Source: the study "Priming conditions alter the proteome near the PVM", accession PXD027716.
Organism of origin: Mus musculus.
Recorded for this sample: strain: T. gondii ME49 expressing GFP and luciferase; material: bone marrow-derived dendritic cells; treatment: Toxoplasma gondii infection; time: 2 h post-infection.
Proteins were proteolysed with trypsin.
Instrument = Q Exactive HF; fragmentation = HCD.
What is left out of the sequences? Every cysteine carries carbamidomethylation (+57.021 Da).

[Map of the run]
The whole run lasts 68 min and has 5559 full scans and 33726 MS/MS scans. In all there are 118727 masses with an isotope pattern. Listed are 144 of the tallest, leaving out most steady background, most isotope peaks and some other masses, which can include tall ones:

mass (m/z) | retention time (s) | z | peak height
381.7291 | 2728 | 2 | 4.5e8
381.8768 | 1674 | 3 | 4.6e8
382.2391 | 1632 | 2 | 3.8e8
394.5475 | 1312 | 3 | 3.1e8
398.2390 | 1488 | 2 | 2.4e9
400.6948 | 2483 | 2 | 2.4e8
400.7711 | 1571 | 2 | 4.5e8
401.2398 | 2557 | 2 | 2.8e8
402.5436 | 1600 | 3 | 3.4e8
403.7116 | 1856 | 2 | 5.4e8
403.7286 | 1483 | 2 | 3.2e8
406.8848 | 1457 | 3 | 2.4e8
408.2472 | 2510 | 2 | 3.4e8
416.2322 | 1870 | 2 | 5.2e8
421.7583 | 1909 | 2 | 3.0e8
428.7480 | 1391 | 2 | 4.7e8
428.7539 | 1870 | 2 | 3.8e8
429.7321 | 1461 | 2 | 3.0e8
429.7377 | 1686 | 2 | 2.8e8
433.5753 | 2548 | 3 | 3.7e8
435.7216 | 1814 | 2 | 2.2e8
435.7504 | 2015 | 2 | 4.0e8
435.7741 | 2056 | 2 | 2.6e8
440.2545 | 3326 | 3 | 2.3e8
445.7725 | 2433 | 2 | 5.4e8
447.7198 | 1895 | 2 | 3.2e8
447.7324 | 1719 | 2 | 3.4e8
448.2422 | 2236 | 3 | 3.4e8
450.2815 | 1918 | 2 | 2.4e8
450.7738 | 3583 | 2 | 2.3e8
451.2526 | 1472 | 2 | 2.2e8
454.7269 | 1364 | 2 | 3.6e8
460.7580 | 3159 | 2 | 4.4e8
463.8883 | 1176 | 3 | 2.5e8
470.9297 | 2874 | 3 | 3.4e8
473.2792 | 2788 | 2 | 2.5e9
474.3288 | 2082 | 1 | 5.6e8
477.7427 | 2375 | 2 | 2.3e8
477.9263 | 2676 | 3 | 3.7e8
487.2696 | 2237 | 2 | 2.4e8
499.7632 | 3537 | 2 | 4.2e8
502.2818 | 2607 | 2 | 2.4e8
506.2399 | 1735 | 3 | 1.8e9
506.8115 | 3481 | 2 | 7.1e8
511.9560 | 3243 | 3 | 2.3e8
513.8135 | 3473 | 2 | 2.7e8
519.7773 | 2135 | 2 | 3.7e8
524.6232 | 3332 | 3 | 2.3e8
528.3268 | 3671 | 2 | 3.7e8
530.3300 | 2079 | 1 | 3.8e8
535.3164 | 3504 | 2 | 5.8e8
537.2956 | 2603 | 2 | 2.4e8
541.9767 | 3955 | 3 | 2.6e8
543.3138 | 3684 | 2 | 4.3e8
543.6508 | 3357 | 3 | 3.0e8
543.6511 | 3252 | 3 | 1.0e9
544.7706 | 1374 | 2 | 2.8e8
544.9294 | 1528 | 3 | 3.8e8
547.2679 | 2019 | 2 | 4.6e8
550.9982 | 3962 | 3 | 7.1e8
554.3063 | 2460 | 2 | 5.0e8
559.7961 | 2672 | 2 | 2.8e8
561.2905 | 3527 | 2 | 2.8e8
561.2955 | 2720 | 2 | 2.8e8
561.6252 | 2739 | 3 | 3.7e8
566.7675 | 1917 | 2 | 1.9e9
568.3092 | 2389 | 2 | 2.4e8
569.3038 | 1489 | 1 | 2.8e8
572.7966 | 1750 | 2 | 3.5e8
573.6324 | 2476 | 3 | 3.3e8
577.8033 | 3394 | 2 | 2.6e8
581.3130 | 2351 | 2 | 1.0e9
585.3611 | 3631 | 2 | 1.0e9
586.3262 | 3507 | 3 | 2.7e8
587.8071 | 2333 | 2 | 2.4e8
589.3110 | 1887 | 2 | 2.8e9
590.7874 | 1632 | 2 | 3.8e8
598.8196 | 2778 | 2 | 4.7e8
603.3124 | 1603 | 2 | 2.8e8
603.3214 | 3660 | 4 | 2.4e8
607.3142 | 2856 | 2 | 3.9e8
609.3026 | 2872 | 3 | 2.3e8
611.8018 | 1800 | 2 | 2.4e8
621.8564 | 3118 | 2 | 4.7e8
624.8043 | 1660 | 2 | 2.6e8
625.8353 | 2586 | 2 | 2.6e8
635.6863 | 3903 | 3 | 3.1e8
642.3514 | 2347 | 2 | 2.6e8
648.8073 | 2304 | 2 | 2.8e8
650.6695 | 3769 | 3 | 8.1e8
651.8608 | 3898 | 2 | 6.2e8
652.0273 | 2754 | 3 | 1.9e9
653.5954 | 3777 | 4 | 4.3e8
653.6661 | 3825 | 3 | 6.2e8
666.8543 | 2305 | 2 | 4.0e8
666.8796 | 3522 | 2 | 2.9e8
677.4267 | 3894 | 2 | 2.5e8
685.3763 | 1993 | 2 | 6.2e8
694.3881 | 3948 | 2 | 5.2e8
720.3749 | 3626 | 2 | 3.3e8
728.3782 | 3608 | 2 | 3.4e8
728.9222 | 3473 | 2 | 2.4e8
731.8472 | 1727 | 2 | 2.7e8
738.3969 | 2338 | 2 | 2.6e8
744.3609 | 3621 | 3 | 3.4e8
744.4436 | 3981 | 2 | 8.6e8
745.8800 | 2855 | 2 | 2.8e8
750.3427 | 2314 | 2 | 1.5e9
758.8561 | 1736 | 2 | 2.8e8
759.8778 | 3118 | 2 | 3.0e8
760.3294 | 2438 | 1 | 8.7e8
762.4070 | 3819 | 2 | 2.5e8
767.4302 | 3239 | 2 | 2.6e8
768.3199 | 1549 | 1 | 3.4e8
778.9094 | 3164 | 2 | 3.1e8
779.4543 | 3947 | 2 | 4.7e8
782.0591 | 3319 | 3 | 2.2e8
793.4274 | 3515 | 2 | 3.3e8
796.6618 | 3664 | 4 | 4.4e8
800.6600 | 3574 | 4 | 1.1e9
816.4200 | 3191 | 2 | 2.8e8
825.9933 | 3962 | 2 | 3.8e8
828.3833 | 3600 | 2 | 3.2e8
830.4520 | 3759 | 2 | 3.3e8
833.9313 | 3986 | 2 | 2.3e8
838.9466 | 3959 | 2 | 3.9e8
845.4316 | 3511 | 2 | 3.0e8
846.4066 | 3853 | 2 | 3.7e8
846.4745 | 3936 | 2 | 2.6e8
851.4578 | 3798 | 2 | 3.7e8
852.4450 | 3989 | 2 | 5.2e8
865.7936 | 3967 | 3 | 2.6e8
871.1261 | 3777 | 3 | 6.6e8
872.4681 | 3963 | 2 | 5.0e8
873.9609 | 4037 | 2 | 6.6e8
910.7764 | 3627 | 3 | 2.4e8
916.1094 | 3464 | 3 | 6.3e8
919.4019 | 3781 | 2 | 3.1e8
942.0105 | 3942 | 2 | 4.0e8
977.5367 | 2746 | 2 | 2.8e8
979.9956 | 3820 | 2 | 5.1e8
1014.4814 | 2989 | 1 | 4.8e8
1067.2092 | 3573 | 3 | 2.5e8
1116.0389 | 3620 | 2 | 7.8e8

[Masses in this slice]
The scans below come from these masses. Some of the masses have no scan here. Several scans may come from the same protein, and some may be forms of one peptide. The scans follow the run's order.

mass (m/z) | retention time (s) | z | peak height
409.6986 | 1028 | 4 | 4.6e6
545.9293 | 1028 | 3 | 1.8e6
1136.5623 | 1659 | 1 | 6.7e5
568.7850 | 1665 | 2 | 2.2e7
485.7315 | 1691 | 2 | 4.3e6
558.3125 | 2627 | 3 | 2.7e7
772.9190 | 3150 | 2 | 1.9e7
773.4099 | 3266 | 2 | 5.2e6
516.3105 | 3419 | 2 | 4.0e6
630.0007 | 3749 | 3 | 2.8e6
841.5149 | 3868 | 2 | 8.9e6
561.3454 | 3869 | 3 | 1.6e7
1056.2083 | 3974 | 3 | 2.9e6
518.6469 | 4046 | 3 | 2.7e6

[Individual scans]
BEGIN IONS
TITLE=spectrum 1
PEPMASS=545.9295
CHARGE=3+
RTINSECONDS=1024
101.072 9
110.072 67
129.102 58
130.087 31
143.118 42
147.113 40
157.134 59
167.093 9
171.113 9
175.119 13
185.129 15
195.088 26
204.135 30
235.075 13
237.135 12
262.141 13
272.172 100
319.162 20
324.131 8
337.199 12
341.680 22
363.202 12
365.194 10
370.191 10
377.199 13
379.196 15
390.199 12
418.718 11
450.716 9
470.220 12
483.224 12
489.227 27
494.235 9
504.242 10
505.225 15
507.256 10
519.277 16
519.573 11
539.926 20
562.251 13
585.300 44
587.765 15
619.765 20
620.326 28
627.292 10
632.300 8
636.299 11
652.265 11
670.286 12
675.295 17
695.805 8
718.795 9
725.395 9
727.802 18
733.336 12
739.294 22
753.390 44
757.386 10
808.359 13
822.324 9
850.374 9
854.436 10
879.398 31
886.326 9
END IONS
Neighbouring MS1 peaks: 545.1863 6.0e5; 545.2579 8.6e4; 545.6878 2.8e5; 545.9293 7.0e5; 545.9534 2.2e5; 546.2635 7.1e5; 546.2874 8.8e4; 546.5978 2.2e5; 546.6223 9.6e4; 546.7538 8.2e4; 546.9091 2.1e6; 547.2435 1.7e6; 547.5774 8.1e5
Identified fragments: immonium H at 110.072; y1-H2O at 129.102; y1-NH3 at 130.087; a2 at 143.118; y1 at 147.113; b2 at 171.113; y2 at 262.141; internal GHE at 324.131; a4 at 337.199; b4 at 365.194; y7-H2O++ at 370.191; y7++ at 379.196; y14+++ at 470.220; y15+++ at 489.227; b5 at 494.235; y11++ at 507.256; y5 at 519.277; p-H2O+++ at 539.926; b13++ at 587.765; y6 at 620.326; y13-H2O++ at 627.292; y13++ at 636.299; y15++ at 733.336; y7 at 757.386; b9 at 808.359; b10 at 879.398
Peptide call: GIGHEEGGAAHTGVTDK 0.99
From: a variant or close relative of Interferon-inducible GTPase 1 (Iigp1, Q9QZ85)

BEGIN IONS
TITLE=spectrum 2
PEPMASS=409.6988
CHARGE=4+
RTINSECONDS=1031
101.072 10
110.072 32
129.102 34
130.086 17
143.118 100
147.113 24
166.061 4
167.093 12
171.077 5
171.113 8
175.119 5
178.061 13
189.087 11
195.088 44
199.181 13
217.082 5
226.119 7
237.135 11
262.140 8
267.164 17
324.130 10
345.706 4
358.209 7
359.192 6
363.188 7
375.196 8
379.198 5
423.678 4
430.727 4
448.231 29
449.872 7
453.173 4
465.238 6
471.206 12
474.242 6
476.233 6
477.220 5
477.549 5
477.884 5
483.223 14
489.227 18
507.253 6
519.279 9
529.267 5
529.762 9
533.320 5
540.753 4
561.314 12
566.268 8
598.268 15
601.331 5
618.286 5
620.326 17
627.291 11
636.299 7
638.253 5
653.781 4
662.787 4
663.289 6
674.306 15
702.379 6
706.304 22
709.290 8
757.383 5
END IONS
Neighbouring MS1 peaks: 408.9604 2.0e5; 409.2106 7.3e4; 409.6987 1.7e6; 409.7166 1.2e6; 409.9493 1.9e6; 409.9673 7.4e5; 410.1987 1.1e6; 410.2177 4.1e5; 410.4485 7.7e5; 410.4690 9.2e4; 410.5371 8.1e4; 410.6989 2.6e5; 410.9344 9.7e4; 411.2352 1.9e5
Same neutral mass as scan 1, in a different charge state and at about the same time. Recurring here: scan 1's y2, y5, y6, y7, y7++, y11++, y13++ and y15+++.
Identified fragments: immonium H at 110.072; y1-H2O at 129.102; y1-NH3 at 130.086; a2 at 143.118; y1 at 147.113; b2 at 171.113; y2 at 262.140; internal GHE at 324.130; internal TGVT at 359.192; y3 at 363.188; y7++ at 379.198; internal GHEE at 453.173; y15+++ at 489.227; y11++ at 507.253; y5 at 519.279; y6 at 620.326; y13-H2O++ at 627.291; y13++ at 636.299; y7 at 757.383
Peptide call: GIGHEEGGAAHTGVTDK 0.99
From: a variant or close relative of Interferon-inducible GTPase 1 (Iigp1, Q9QZ85)

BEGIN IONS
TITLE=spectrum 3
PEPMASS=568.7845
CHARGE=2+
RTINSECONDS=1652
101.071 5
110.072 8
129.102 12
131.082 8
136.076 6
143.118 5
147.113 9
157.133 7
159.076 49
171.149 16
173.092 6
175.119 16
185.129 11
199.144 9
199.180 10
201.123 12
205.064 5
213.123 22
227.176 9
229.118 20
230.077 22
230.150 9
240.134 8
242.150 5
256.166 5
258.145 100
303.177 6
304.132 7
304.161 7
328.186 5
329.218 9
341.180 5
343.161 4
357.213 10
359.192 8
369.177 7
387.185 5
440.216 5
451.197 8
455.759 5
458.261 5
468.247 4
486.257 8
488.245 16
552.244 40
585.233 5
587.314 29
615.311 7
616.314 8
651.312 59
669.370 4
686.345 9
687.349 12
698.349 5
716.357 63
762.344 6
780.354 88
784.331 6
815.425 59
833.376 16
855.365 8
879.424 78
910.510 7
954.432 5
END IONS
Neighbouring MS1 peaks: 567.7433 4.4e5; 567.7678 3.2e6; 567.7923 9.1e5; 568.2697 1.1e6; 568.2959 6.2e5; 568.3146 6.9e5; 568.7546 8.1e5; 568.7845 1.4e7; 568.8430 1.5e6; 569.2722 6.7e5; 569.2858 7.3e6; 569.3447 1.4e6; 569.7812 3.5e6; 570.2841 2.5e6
Identified fragments: a2 at 131.082; b2 at 159.076; internal VV-CO at 171.149; y1 at 175.119; internal VV at 199.144; internal VT at 201.123; internal VE at 229.118; a3 at 230.150; b3-H2O at 240.134; internal GVV at 256.166; b3 at 258.145; y2 at 304.161; internal VVE at 328.186; a4 at 329.218; b4 at 357.213; y7++ at 440.216; y3 at 451.197; a5 at 458.261; b5-H2O at 468.247; b5 at 486.257; y4-CH4SO at 488.245; y4 at 552.244; y5-CH4SO at 587.314; y5 at 651.312; y6-CH4SO at 716.357; y6-H2O at 762.344; y6 at 780.354; y7-CH4SO at 815.425; y7 at 879.424
Peptide call: TGVVEVTM(ox)ER 0.99
From: Interferon-inducible GTPase 1 (Iigp1, Q9QZ85)

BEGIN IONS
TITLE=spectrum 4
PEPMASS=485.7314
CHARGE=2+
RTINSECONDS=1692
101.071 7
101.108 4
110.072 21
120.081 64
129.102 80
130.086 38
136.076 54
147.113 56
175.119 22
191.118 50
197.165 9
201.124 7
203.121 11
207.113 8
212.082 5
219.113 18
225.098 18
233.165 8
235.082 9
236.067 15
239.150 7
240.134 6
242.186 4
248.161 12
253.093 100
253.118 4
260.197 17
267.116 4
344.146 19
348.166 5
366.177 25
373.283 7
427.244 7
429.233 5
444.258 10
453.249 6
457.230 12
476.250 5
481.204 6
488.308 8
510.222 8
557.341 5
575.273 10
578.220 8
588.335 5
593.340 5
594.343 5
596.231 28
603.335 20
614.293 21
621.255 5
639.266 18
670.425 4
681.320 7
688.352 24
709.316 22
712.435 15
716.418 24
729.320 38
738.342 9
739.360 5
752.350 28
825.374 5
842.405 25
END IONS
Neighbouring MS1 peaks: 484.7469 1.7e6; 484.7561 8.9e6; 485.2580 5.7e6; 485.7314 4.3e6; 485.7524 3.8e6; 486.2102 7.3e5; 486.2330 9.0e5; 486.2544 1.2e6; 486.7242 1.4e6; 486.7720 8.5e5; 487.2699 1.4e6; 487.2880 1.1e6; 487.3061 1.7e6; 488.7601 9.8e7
Identified fragments: immonium K at 101.108; immonium F at 120.081; y1-H2O at 129.102; y1-NH3 at 130.086; y1 at 147.113; a2 at 191.118; b2 at 219.113; y2 at 248.161; y4 at 510.222; y5-H2O at 621.255; y5 at 639.266; y6-CH4SO at 688.352; y6 at 752.350
Peptide call: AFLEM(ox)DTK 0.99
From: Alpha-mannosidase 2 (Man2a1, P27046)

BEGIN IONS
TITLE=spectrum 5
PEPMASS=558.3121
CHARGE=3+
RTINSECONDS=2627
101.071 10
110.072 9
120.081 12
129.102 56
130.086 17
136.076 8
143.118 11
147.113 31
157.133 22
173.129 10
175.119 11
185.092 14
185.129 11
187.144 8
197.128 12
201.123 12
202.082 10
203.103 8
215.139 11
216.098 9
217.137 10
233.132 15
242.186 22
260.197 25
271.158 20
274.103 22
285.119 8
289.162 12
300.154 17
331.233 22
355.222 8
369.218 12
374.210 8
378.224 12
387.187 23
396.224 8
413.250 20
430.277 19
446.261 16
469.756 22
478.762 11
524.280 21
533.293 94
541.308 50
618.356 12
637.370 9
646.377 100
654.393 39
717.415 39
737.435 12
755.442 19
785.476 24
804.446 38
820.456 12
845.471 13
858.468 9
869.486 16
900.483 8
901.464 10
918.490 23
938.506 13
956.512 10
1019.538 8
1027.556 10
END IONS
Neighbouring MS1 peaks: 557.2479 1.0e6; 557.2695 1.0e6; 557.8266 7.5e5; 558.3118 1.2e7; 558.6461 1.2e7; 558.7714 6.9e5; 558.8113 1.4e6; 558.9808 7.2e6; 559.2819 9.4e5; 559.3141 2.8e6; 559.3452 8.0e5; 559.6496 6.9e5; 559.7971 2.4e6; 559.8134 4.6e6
Identified fragments: immonium Q at 101.071; y1-H2O at 129.102; y1-NH3 at 130.086; y1 at 147.113; internal AI-CO at 157.133; internal IS-CO at 173.129; internal AI at 185.129; internal LT-CO at 187.144; internal LT-H2O at 197.128; internal IS at 201.123; internal NS at 202.082; internal LT at 215.139; internal TN at 216.098; y2-H2O at 242.186; y2 at 260.197; b5++ at 271.158; internal SDA at 274.103; internal DAL at 300.154; y3 at 331.233; b7-H2O++ at 369.218; b7++ at 378.224; internal AISD at 387.187; b4-NH3 at 396.224; b4 at 413.250; y4 at 446.261; b9-H2O++ at 469.756; b9++ at 478.762; b5-NH3 at 524.280; y5 at 533.293; b5 at 541.308; b6-NH3 at 637.370; y6 at 646.377; b6 at 654.393; y7 at 717.415; b7-H2O at 737.435; b7 at 755.442; y8 at 804.446; b8 at 869.486; y9-H2O at 900.483; y9-NH3 at 901.464; y9 at 918.490; b9-H2O at 938.506; b9 at 956.512; y10 at 1019.538; b10 at 1027.556
Peptide call: KGNIQLTNSAISDALK 0.99
From: Interferon-inducible GTPase 1 (Iigp1, Q9QZ85)

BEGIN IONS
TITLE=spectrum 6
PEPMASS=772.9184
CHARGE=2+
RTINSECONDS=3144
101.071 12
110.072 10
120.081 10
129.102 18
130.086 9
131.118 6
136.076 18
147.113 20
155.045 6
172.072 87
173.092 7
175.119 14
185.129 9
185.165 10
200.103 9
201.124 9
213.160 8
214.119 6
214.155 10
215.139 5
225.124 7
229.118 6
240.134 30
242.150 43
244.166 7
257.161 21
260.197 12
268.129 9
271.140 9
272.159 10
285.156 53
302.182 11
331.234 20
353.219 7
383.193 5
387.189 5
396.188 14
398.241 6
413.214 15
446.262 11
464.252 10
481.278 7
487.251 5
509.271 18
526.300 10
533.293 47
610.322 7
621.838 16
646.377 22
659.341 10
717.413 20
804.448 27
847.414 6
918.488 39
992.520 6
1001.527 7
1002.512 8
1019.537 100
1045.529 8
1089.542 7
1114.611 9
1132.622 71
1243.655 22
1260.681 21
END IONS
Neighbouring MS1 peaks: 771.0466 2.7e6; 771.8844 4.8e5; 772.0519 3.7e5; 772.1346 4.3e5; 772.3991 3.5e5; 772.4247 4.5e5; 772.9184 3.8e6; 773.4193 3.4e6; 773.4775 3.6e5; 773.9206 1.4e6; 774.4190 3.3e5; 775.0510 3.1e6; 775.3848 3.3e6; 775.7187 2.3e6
Compared with scan 5, the neutral mass is about 128.09 Da lighter. Recurring here: scan 5's y3, y4, y5, y6, y7, y8, y9 and y10. Shifted by that mass: that scan's b4 to 285.156 (b3 here), b5 to 413.214 (b4 here), b6 to 526.300 (b5 here).
Identified fragments: immonium Q at 101.071; y1-H2O at 129.102; y1-NH3 at 130.086; y1 at 147.113; b2-NH3 at 155.045; b2 at 172.072; internal AI at 185.129; internal IS at 201.124; internal IQ-CO at 214.155; internal LT at 215.139; internal IQ at 242.150; a3 at 257.161; y2 at 260.197; b3-NH3 at 268.129; internal SAI at 272.159; b3 at 285.156; y3 at 331.234; internal AISD at 387.189; b4-NH3 at 396.188; b4 at 413.214; y4 at 446.262; b5-NH3 at 509.271; b5 at 526.300; y5 at 533.293; b6-NH3 at 610.322; y12-H2O++ at 621.838; y6 at 646.377; y7 at 717.413; y8 at 804.448; y9 at 918.488; y10-H2O at 1001.527; y10-NH3 at 1002.512; y10 at 1019.537; y11-H2O at 1114.611; y11 at 1132.622; y12-NH3 at 1243.655; y12 at 1260.681
Peptide call: GNIQLTNSAISDALK 0.99
From: Interferon-inducible GTPase 1 (Iigp1, Q9QZ85)

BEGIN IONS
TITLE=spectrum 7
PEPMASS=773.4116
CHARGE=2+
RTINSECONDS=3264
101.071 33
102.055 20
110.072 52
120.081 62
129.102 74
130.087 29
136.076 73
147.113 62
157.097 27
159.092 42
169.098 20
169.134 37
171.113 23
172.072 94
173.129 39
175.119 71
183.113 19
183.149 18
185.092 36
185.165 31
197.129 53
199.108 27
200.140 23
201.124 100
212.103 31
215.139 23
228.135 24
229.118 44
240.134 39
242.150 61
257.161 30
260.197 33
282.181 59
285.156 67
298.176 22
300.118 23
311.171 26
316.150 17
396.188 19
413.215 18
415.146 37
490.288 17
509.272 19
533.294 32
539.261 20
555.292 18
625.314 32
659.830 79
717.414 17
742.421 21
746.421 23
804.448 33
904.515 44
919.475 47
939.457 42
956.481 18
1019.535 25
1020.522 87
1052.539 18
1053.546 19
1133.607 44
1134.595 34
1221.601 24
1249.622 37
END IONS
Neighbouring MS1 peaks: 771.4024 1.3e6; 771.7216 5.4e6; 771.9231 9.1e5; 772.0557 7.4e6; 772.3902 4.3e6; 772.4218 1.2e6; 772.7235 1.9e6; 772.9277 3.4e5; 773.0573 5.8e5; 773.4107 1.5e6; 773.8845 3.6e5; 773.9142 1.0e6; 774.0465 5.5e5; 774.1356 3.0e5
Compared with scan 6, the neutral mass is about 0.99 Da heavier. Recurring here: scan 6's b2, b3, b4, y1, y2, y5, y7 and y8. Shifted by that mass: that scan's y9 to 919.475, y10 to 1020.522, y11 to 1133.607.
Identified fragments: immonium Q at 101.071; y1-H2O at 129.102; y1-NH3 at 130.087; y1 at 147.113; b2 at 172.072; a3 at 257.161; y2 at 260.197; b3 at 285.156; internal ISD at 316.150; b4-NH3 at 396.188; b4 at 413.215; b5-NH3 at 509.272; y5 at 533.294; y7 at 717.414; y8 at 804.448; y9 at 919.475; y10 at 1020.522; y11 at 1133.607
Peptide call: GNIQLTN(deam)SAISDALK 0.99
From: Interferon-inducible GTPase 1 (Iigp1, Q9QZ85)

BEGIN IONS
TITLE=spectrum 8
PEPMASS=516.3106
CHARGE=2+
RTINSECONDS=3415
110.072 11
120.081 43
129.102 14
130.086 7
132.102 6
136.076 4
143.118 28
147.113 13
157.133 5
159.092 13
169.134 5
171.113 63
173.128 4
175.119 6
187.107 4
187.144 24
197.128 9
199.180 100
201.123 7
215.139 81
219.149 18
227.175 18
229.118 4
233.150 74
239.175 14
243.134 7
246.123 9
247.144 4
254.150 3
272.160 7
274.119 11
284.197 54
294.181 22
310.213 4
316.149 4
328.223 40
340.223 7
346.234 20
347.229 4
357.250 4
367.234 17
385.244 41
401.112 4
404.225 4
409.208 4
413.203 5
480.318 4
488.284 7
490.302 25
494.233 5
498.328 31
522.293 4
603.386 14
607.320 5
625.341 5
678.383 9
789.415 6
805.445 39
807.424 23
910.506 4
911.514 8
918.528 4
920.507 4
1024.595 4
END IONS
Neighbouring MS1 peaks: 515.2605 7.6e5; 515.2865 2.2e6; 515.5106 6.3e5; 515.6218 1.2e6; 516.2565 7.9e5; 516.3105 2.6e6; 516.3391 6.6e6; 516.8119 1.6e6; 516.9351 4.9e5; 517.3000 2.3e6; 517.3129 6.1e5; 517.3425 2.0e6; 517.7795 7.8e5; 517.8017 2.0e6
Identified fragments: immonium F at 120.081; y1-H2O at 129.102; y1-NH3 at 130.086; y1 at 147.113; a2 at 199.180; b2 at 227.175; y2 at 294.181; internal LPV at 310.213; internal ISD at 316.149; internal SDLP at 413.203; y4 at 490.302; y5 at 603.386; y7 at 805.445; y8 at 918.528
Peptide call: LISDLPVFK 0.99
From: a variant or close relative of Interferon-inducible GTPase 1 (Iigp1, Q9QZ85)
Another precursor seems to contribute: LIEGVLDFK (2+), giving y3 at 409.208; y4 at 522.293; y6 at 678.383; y7 at 807.424; y8 at 920.507

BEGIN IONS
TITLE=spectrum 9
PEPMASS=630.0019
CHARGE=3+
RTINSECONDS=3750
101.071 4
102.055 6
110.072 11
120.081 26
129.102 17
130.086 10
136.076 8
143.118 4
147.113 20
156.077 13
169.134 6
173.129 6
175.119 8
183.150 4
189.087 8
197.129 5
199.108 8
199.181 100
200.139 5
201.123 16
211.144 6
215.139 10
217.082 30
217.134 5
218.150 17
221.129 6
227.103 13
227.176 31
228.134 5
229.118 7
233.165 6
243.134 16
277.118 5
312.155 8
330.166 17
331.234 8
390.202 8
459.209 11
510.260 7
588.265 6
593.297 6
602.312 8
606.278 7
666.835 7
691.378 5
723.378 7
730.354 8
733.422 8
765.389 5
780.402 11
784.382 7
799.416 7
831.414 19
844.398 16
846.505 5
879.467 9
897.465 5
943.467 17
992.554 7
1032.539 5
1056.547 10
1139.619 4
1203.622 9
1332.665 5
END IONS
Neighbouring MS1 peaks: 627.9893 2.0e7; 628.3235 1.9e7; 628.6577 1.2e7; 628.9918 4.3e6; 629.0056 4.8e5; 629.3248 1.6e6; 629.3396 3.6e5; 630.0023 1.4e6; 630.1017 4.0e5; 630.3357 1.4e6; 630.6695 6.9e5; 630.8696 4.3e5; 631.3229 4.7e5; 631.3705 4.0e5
Identified fragments: immonium E at 102.055; immonium H at 110.072; immonium F at 120.081; y1-H2O at 129.102; y1-NH3 at 130.086; y1 at 147.113; internal SE-CO at 189.087; a2 at 199.181; y2-H2O at 200.139; y2-NH3 at 201.123; internal EI-CO at 215.139; internal SE at 217.082; y2 at 218.150; b2 at 227.176; internal DL at 229.118; internal EI at 243.134; internal EF at 277.118; internal LSE-H2O at 312.155; internal LSE at 330.166; y3 at 331.234; internal IEF at 390.202; internal SEIE at 459.209; y5 at 593.297; y10++ at 602.312; y11++ at 666.835; y12-CH4SO++ at 691.378; y12++ at 723.378; y6 at 730.354; y7-CH4SO at 780.402; y14-CH4SO++ at 799.416; y14++ at 831.414; y7 at 844.398; y8-CH4SO at 879.467; y8 at 943.467; y9-CH4SO at 992.554; y9 at 1056.547; y10-CH4SO at 1139.619; y10 at 1203.622; y11 at 1332.665
Peptide call: LLSEIEFLVNHM(ox)DLAK 0.99
From: Exocyst complex component 1 (Exoc1, Q8R3S6)

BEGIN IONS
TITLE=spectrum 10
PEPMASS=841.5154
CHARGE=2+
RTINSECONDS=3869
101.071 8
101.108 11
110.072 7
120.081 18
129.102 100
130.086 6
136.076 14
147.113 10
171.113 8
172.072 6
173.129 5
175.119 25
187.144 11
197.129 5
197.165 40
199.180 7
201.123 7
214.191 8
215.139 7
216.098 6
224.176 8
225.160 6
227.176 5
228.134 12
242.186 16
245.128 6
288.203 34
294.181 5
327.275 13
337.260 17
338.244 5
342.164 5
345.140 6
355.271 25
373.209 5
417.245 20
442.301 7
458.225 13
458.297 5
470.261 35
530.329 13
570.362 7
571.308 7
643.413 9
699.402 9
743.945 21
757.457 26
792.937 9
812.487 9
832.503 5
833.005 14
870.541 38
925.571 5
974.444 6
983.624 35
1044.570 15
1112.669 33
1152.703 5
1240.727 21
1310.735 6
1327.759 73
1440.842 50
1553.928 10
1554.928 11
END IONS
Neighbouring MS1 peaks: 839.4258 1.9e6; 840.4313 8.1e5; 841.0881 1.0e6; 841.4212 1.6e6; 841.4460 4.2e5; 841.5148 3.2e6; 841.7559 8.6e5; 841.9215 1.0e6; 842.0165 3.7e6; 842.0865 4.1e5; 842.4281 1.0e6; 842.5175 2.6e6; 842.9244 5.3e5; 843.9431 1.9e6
Identified fragments: immonium Q at 101.071; a1 at 101.108; internal IS-CO at 173.129; y1 at 175.119; internal II-CO at 199.180; internal IS at 201.123; a2 at 214.191; internal SQ at 216.098; b2-H2O at 224.176; b2-NH3 at 225.160; internal II at 227.176; internal LN at 228.134; b2 at 242.186; y2 at 288.203; a3 at 327.275; b3-H2O at 337.260; b3-NH3 at 338.244; internal SQE at 345.140; b3 at 355.271; y3 at 417.245; b4 at 442.301; internal ISQE at 458.225; internal EILN at 470.261; y4 at 530.329; b5 at 570.362; y5 at 643.413; b6 at 699.402; y6 at 757.457; b7 at 812.487; p-H2O++ at 832.503; p-NH3++ at 833.005; y7 at 870.541; b8 at 925.571; y8 at 983.624; y9 at 1112.669; b10 at 1152.703; y10 at 1240.727; y11-NH3 at 1310.735; y11 at 1327.759; y12 at 1440.842; y13 at 1553.928; y13 M+1 at 1554.928
Peptide call: KIISQEILNLIELR 0.99
From: Interferon-inducible GTPase 1 (Iigp1, Q9QZ85)

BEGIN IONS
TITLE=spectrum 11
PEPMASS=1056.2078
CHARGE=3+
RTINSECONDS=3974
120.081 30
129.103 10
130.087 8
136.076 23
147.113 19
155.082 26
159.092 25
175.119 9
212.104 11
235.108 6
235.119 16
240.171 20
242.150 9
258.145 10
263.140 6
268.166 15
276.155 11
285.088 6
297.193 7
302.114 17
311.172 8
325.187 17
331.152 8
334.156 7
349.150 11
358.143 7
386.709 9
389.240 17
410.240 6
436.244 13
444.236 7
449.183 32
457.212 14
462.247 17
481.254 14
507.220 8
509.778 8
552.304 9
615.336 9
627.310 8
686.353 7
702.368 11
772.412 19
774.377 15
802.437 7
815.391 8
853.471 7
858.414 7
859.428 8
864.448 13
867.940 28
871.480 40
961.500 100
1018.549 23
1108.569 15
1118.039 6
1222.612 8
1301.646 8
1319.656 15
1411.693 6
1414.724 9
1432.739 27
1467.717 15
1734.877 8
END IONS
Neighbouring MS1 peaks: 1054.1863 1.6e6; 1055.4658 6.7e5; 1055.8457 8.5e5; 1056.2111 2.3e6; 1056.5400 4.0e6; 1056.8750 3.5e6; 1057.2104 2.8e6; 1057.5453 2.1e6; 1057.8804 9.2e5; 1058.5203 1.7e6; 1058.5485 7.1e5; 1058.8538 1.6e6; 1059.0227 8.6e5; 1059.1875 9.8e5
Identified fragments: immonium F at 120.081; y1-H2O at 129.103; y1-NH3 at 130.087; immonium Y at 136.076; y1 at 147.113; internal PG at 155.082; immonium W at 159.092; internal PN at 212.104; b2 at 235.119; y2-H2O at 258.145; internal LPG at 268.166; y2 at 276.155; internal WD at 302.114; internal PNV at 311.172; internal PNI at 325.187; b3-H2O at 331.152; internal FW at 334.156; b7++ at 386.709; y3 at 389.240; internal PNVV at 410.240; b8++ at 436.244; b4-H2O at 444.236; internal FWD at 449.183; b4 at 462.247; y8++ at 481.254; b9++ at 509.778; y4 at 552.304; internal PPNTYL at 686.353; b7 at 772.412; b8-H2O at 853.471; y16-NH3++ at 859.428; y7 at 864.448; y16++ at 867.940; b8 at 871.480; y8 at 961.500; b9 at 1018.549; y9 at 1108.569; y10 at 1222.612; b11-H2O at 1301.646; b11 at 1319.656; b12-H2O at 1414.724; b12 at 1432.739; y13 at 1467.717; y16 at 1734.877
Peptide call: HPNIPNVVFWDLPGIGSTNFPPNTYLEK 0.99
From: Interferon-inducible GTPase 1 (Iigp1, Q9QZ85)

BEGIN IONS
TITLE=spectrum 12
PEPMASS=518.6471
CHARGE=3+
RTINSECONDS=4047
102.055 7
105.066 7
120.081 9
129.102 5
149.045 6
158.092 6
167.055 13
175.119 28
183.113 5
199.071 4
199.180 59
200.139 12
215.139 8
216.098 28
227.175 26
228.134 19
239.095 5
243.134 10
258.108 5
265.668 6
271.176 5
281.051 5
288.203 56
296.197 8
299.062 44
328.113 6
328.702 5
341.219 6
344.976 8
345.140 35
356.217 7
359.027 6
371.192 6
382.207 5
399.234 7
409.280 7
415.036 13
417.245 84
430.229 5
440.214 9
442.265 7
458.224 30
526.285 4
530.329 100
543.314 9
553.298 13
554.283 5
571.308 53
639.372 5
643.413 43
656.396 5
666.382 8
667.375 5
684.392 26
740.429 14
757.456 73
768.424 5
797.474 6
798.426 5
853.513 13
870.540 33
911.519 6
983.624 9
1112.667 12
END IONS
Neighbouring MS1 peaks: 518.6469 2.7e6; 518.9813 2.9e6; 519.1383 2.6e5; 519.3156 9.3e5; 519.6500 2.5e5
Compared with scan 10, this peptide measures about 128.10 Da lighter. Shared peaks include scan 10's y2, y3, y4, y5, y6, y7, y8 and y9. Shifted by that mass: scan 10's b3 to 227.175 (b2 here), b5 to 442.265 (b4 here), b6 to 571.308 (b5 here), b7 to 684.392 (b6 here), b8 to 797.474 (b7 here).
Identified fragments: immonium E at 102.055; y1-NH3 at 158.092; y1 at 175.119; a2 at 199.180; internal LN-CO at 200.139; internal EI-CO at 215.139; internal SQ at 216.098; b2 at 227.175; internal LN at 228.134; internal EI at 243.134; internal QE at 258.108; y4++ at 265.668; y2-NH3 at 271.176; y2 at 288.203; b3-H2O at 296.197; internal ILN at 341.219; internal SQE at 345.140; internal EIL at 356.217; internal QEI at 371.192; y3-H2O at 399.234; y3 at 417.245; b4 at 442.265; internal ISQE at 458.224; y4 at 530.329; a5 at 543.314; b5-H2O at 553.298; b5-NH3 at 554.283; b5 at 571.308; y5 at 643.413; a6 at 656.396; b6-H2O at 666.382; b6 at 684.392; y6-NH3 at 740.429; y6 at 757.456; b7 at 797.474; y7-NH3 at 853.513; y7 at 870.540; b8 at 911.519; y8 at 983.624; y9 at 1112.667
Peptide call: IISQEILNLIELR 0.99
From: Interferon-inducible GTPase 1 (Iigp1, Q9QZ85)

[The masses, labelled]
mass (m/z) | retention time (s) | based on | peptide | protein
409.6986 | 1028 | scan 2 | GIGHEEGGAAHTGVTDK | a variant or close relative of Iigp1
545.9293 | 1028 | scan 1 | GIGHEEGGAAHTGVTDK | a variant or close relative of Iigp1
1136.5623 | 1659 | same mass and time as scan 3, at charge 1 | TGVVEVTM(ox)ER | Iigp1
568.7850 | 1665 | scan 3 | TGVVEVTM(ox)ER | Iigp1
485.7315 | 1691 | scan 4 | AFLEM(ox)DTK | Man2a1
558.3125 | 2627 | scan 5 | KGNIQLTNSAISDALK | Iigp1
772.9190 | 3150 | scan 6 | GNIQLTNSAISDALK | Iigp1
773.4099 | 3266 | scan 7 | GNIQLTN(deam)SAISDALK | Iigp1
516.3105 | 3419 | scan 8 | LISDLPVFK | a variant or close relative of Iigp1
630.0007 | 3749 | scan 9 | LLSEIEFLVNHM(ox)DLAK | Exoc1
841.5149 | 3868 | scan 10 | KIISQEILNLIELR | Iigp1
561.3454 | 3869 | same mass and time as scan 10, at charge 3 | KIISQEILNLIELR | Iigp1
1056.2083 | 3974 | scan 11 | HPNIPNVVFWDLPGIGSTNFPPNTYLEK | Iigp1
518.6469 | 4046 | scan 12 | IISQEILNLIELR | Iigp1

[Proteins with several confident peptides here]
- Scans 1, 2, 3, 5, 6, 7, 8, 10, 11 and 12: 8 peptides of Interferon-inducible GTPase 1 (Iigp1, Q9QZ85) or of its close relatives.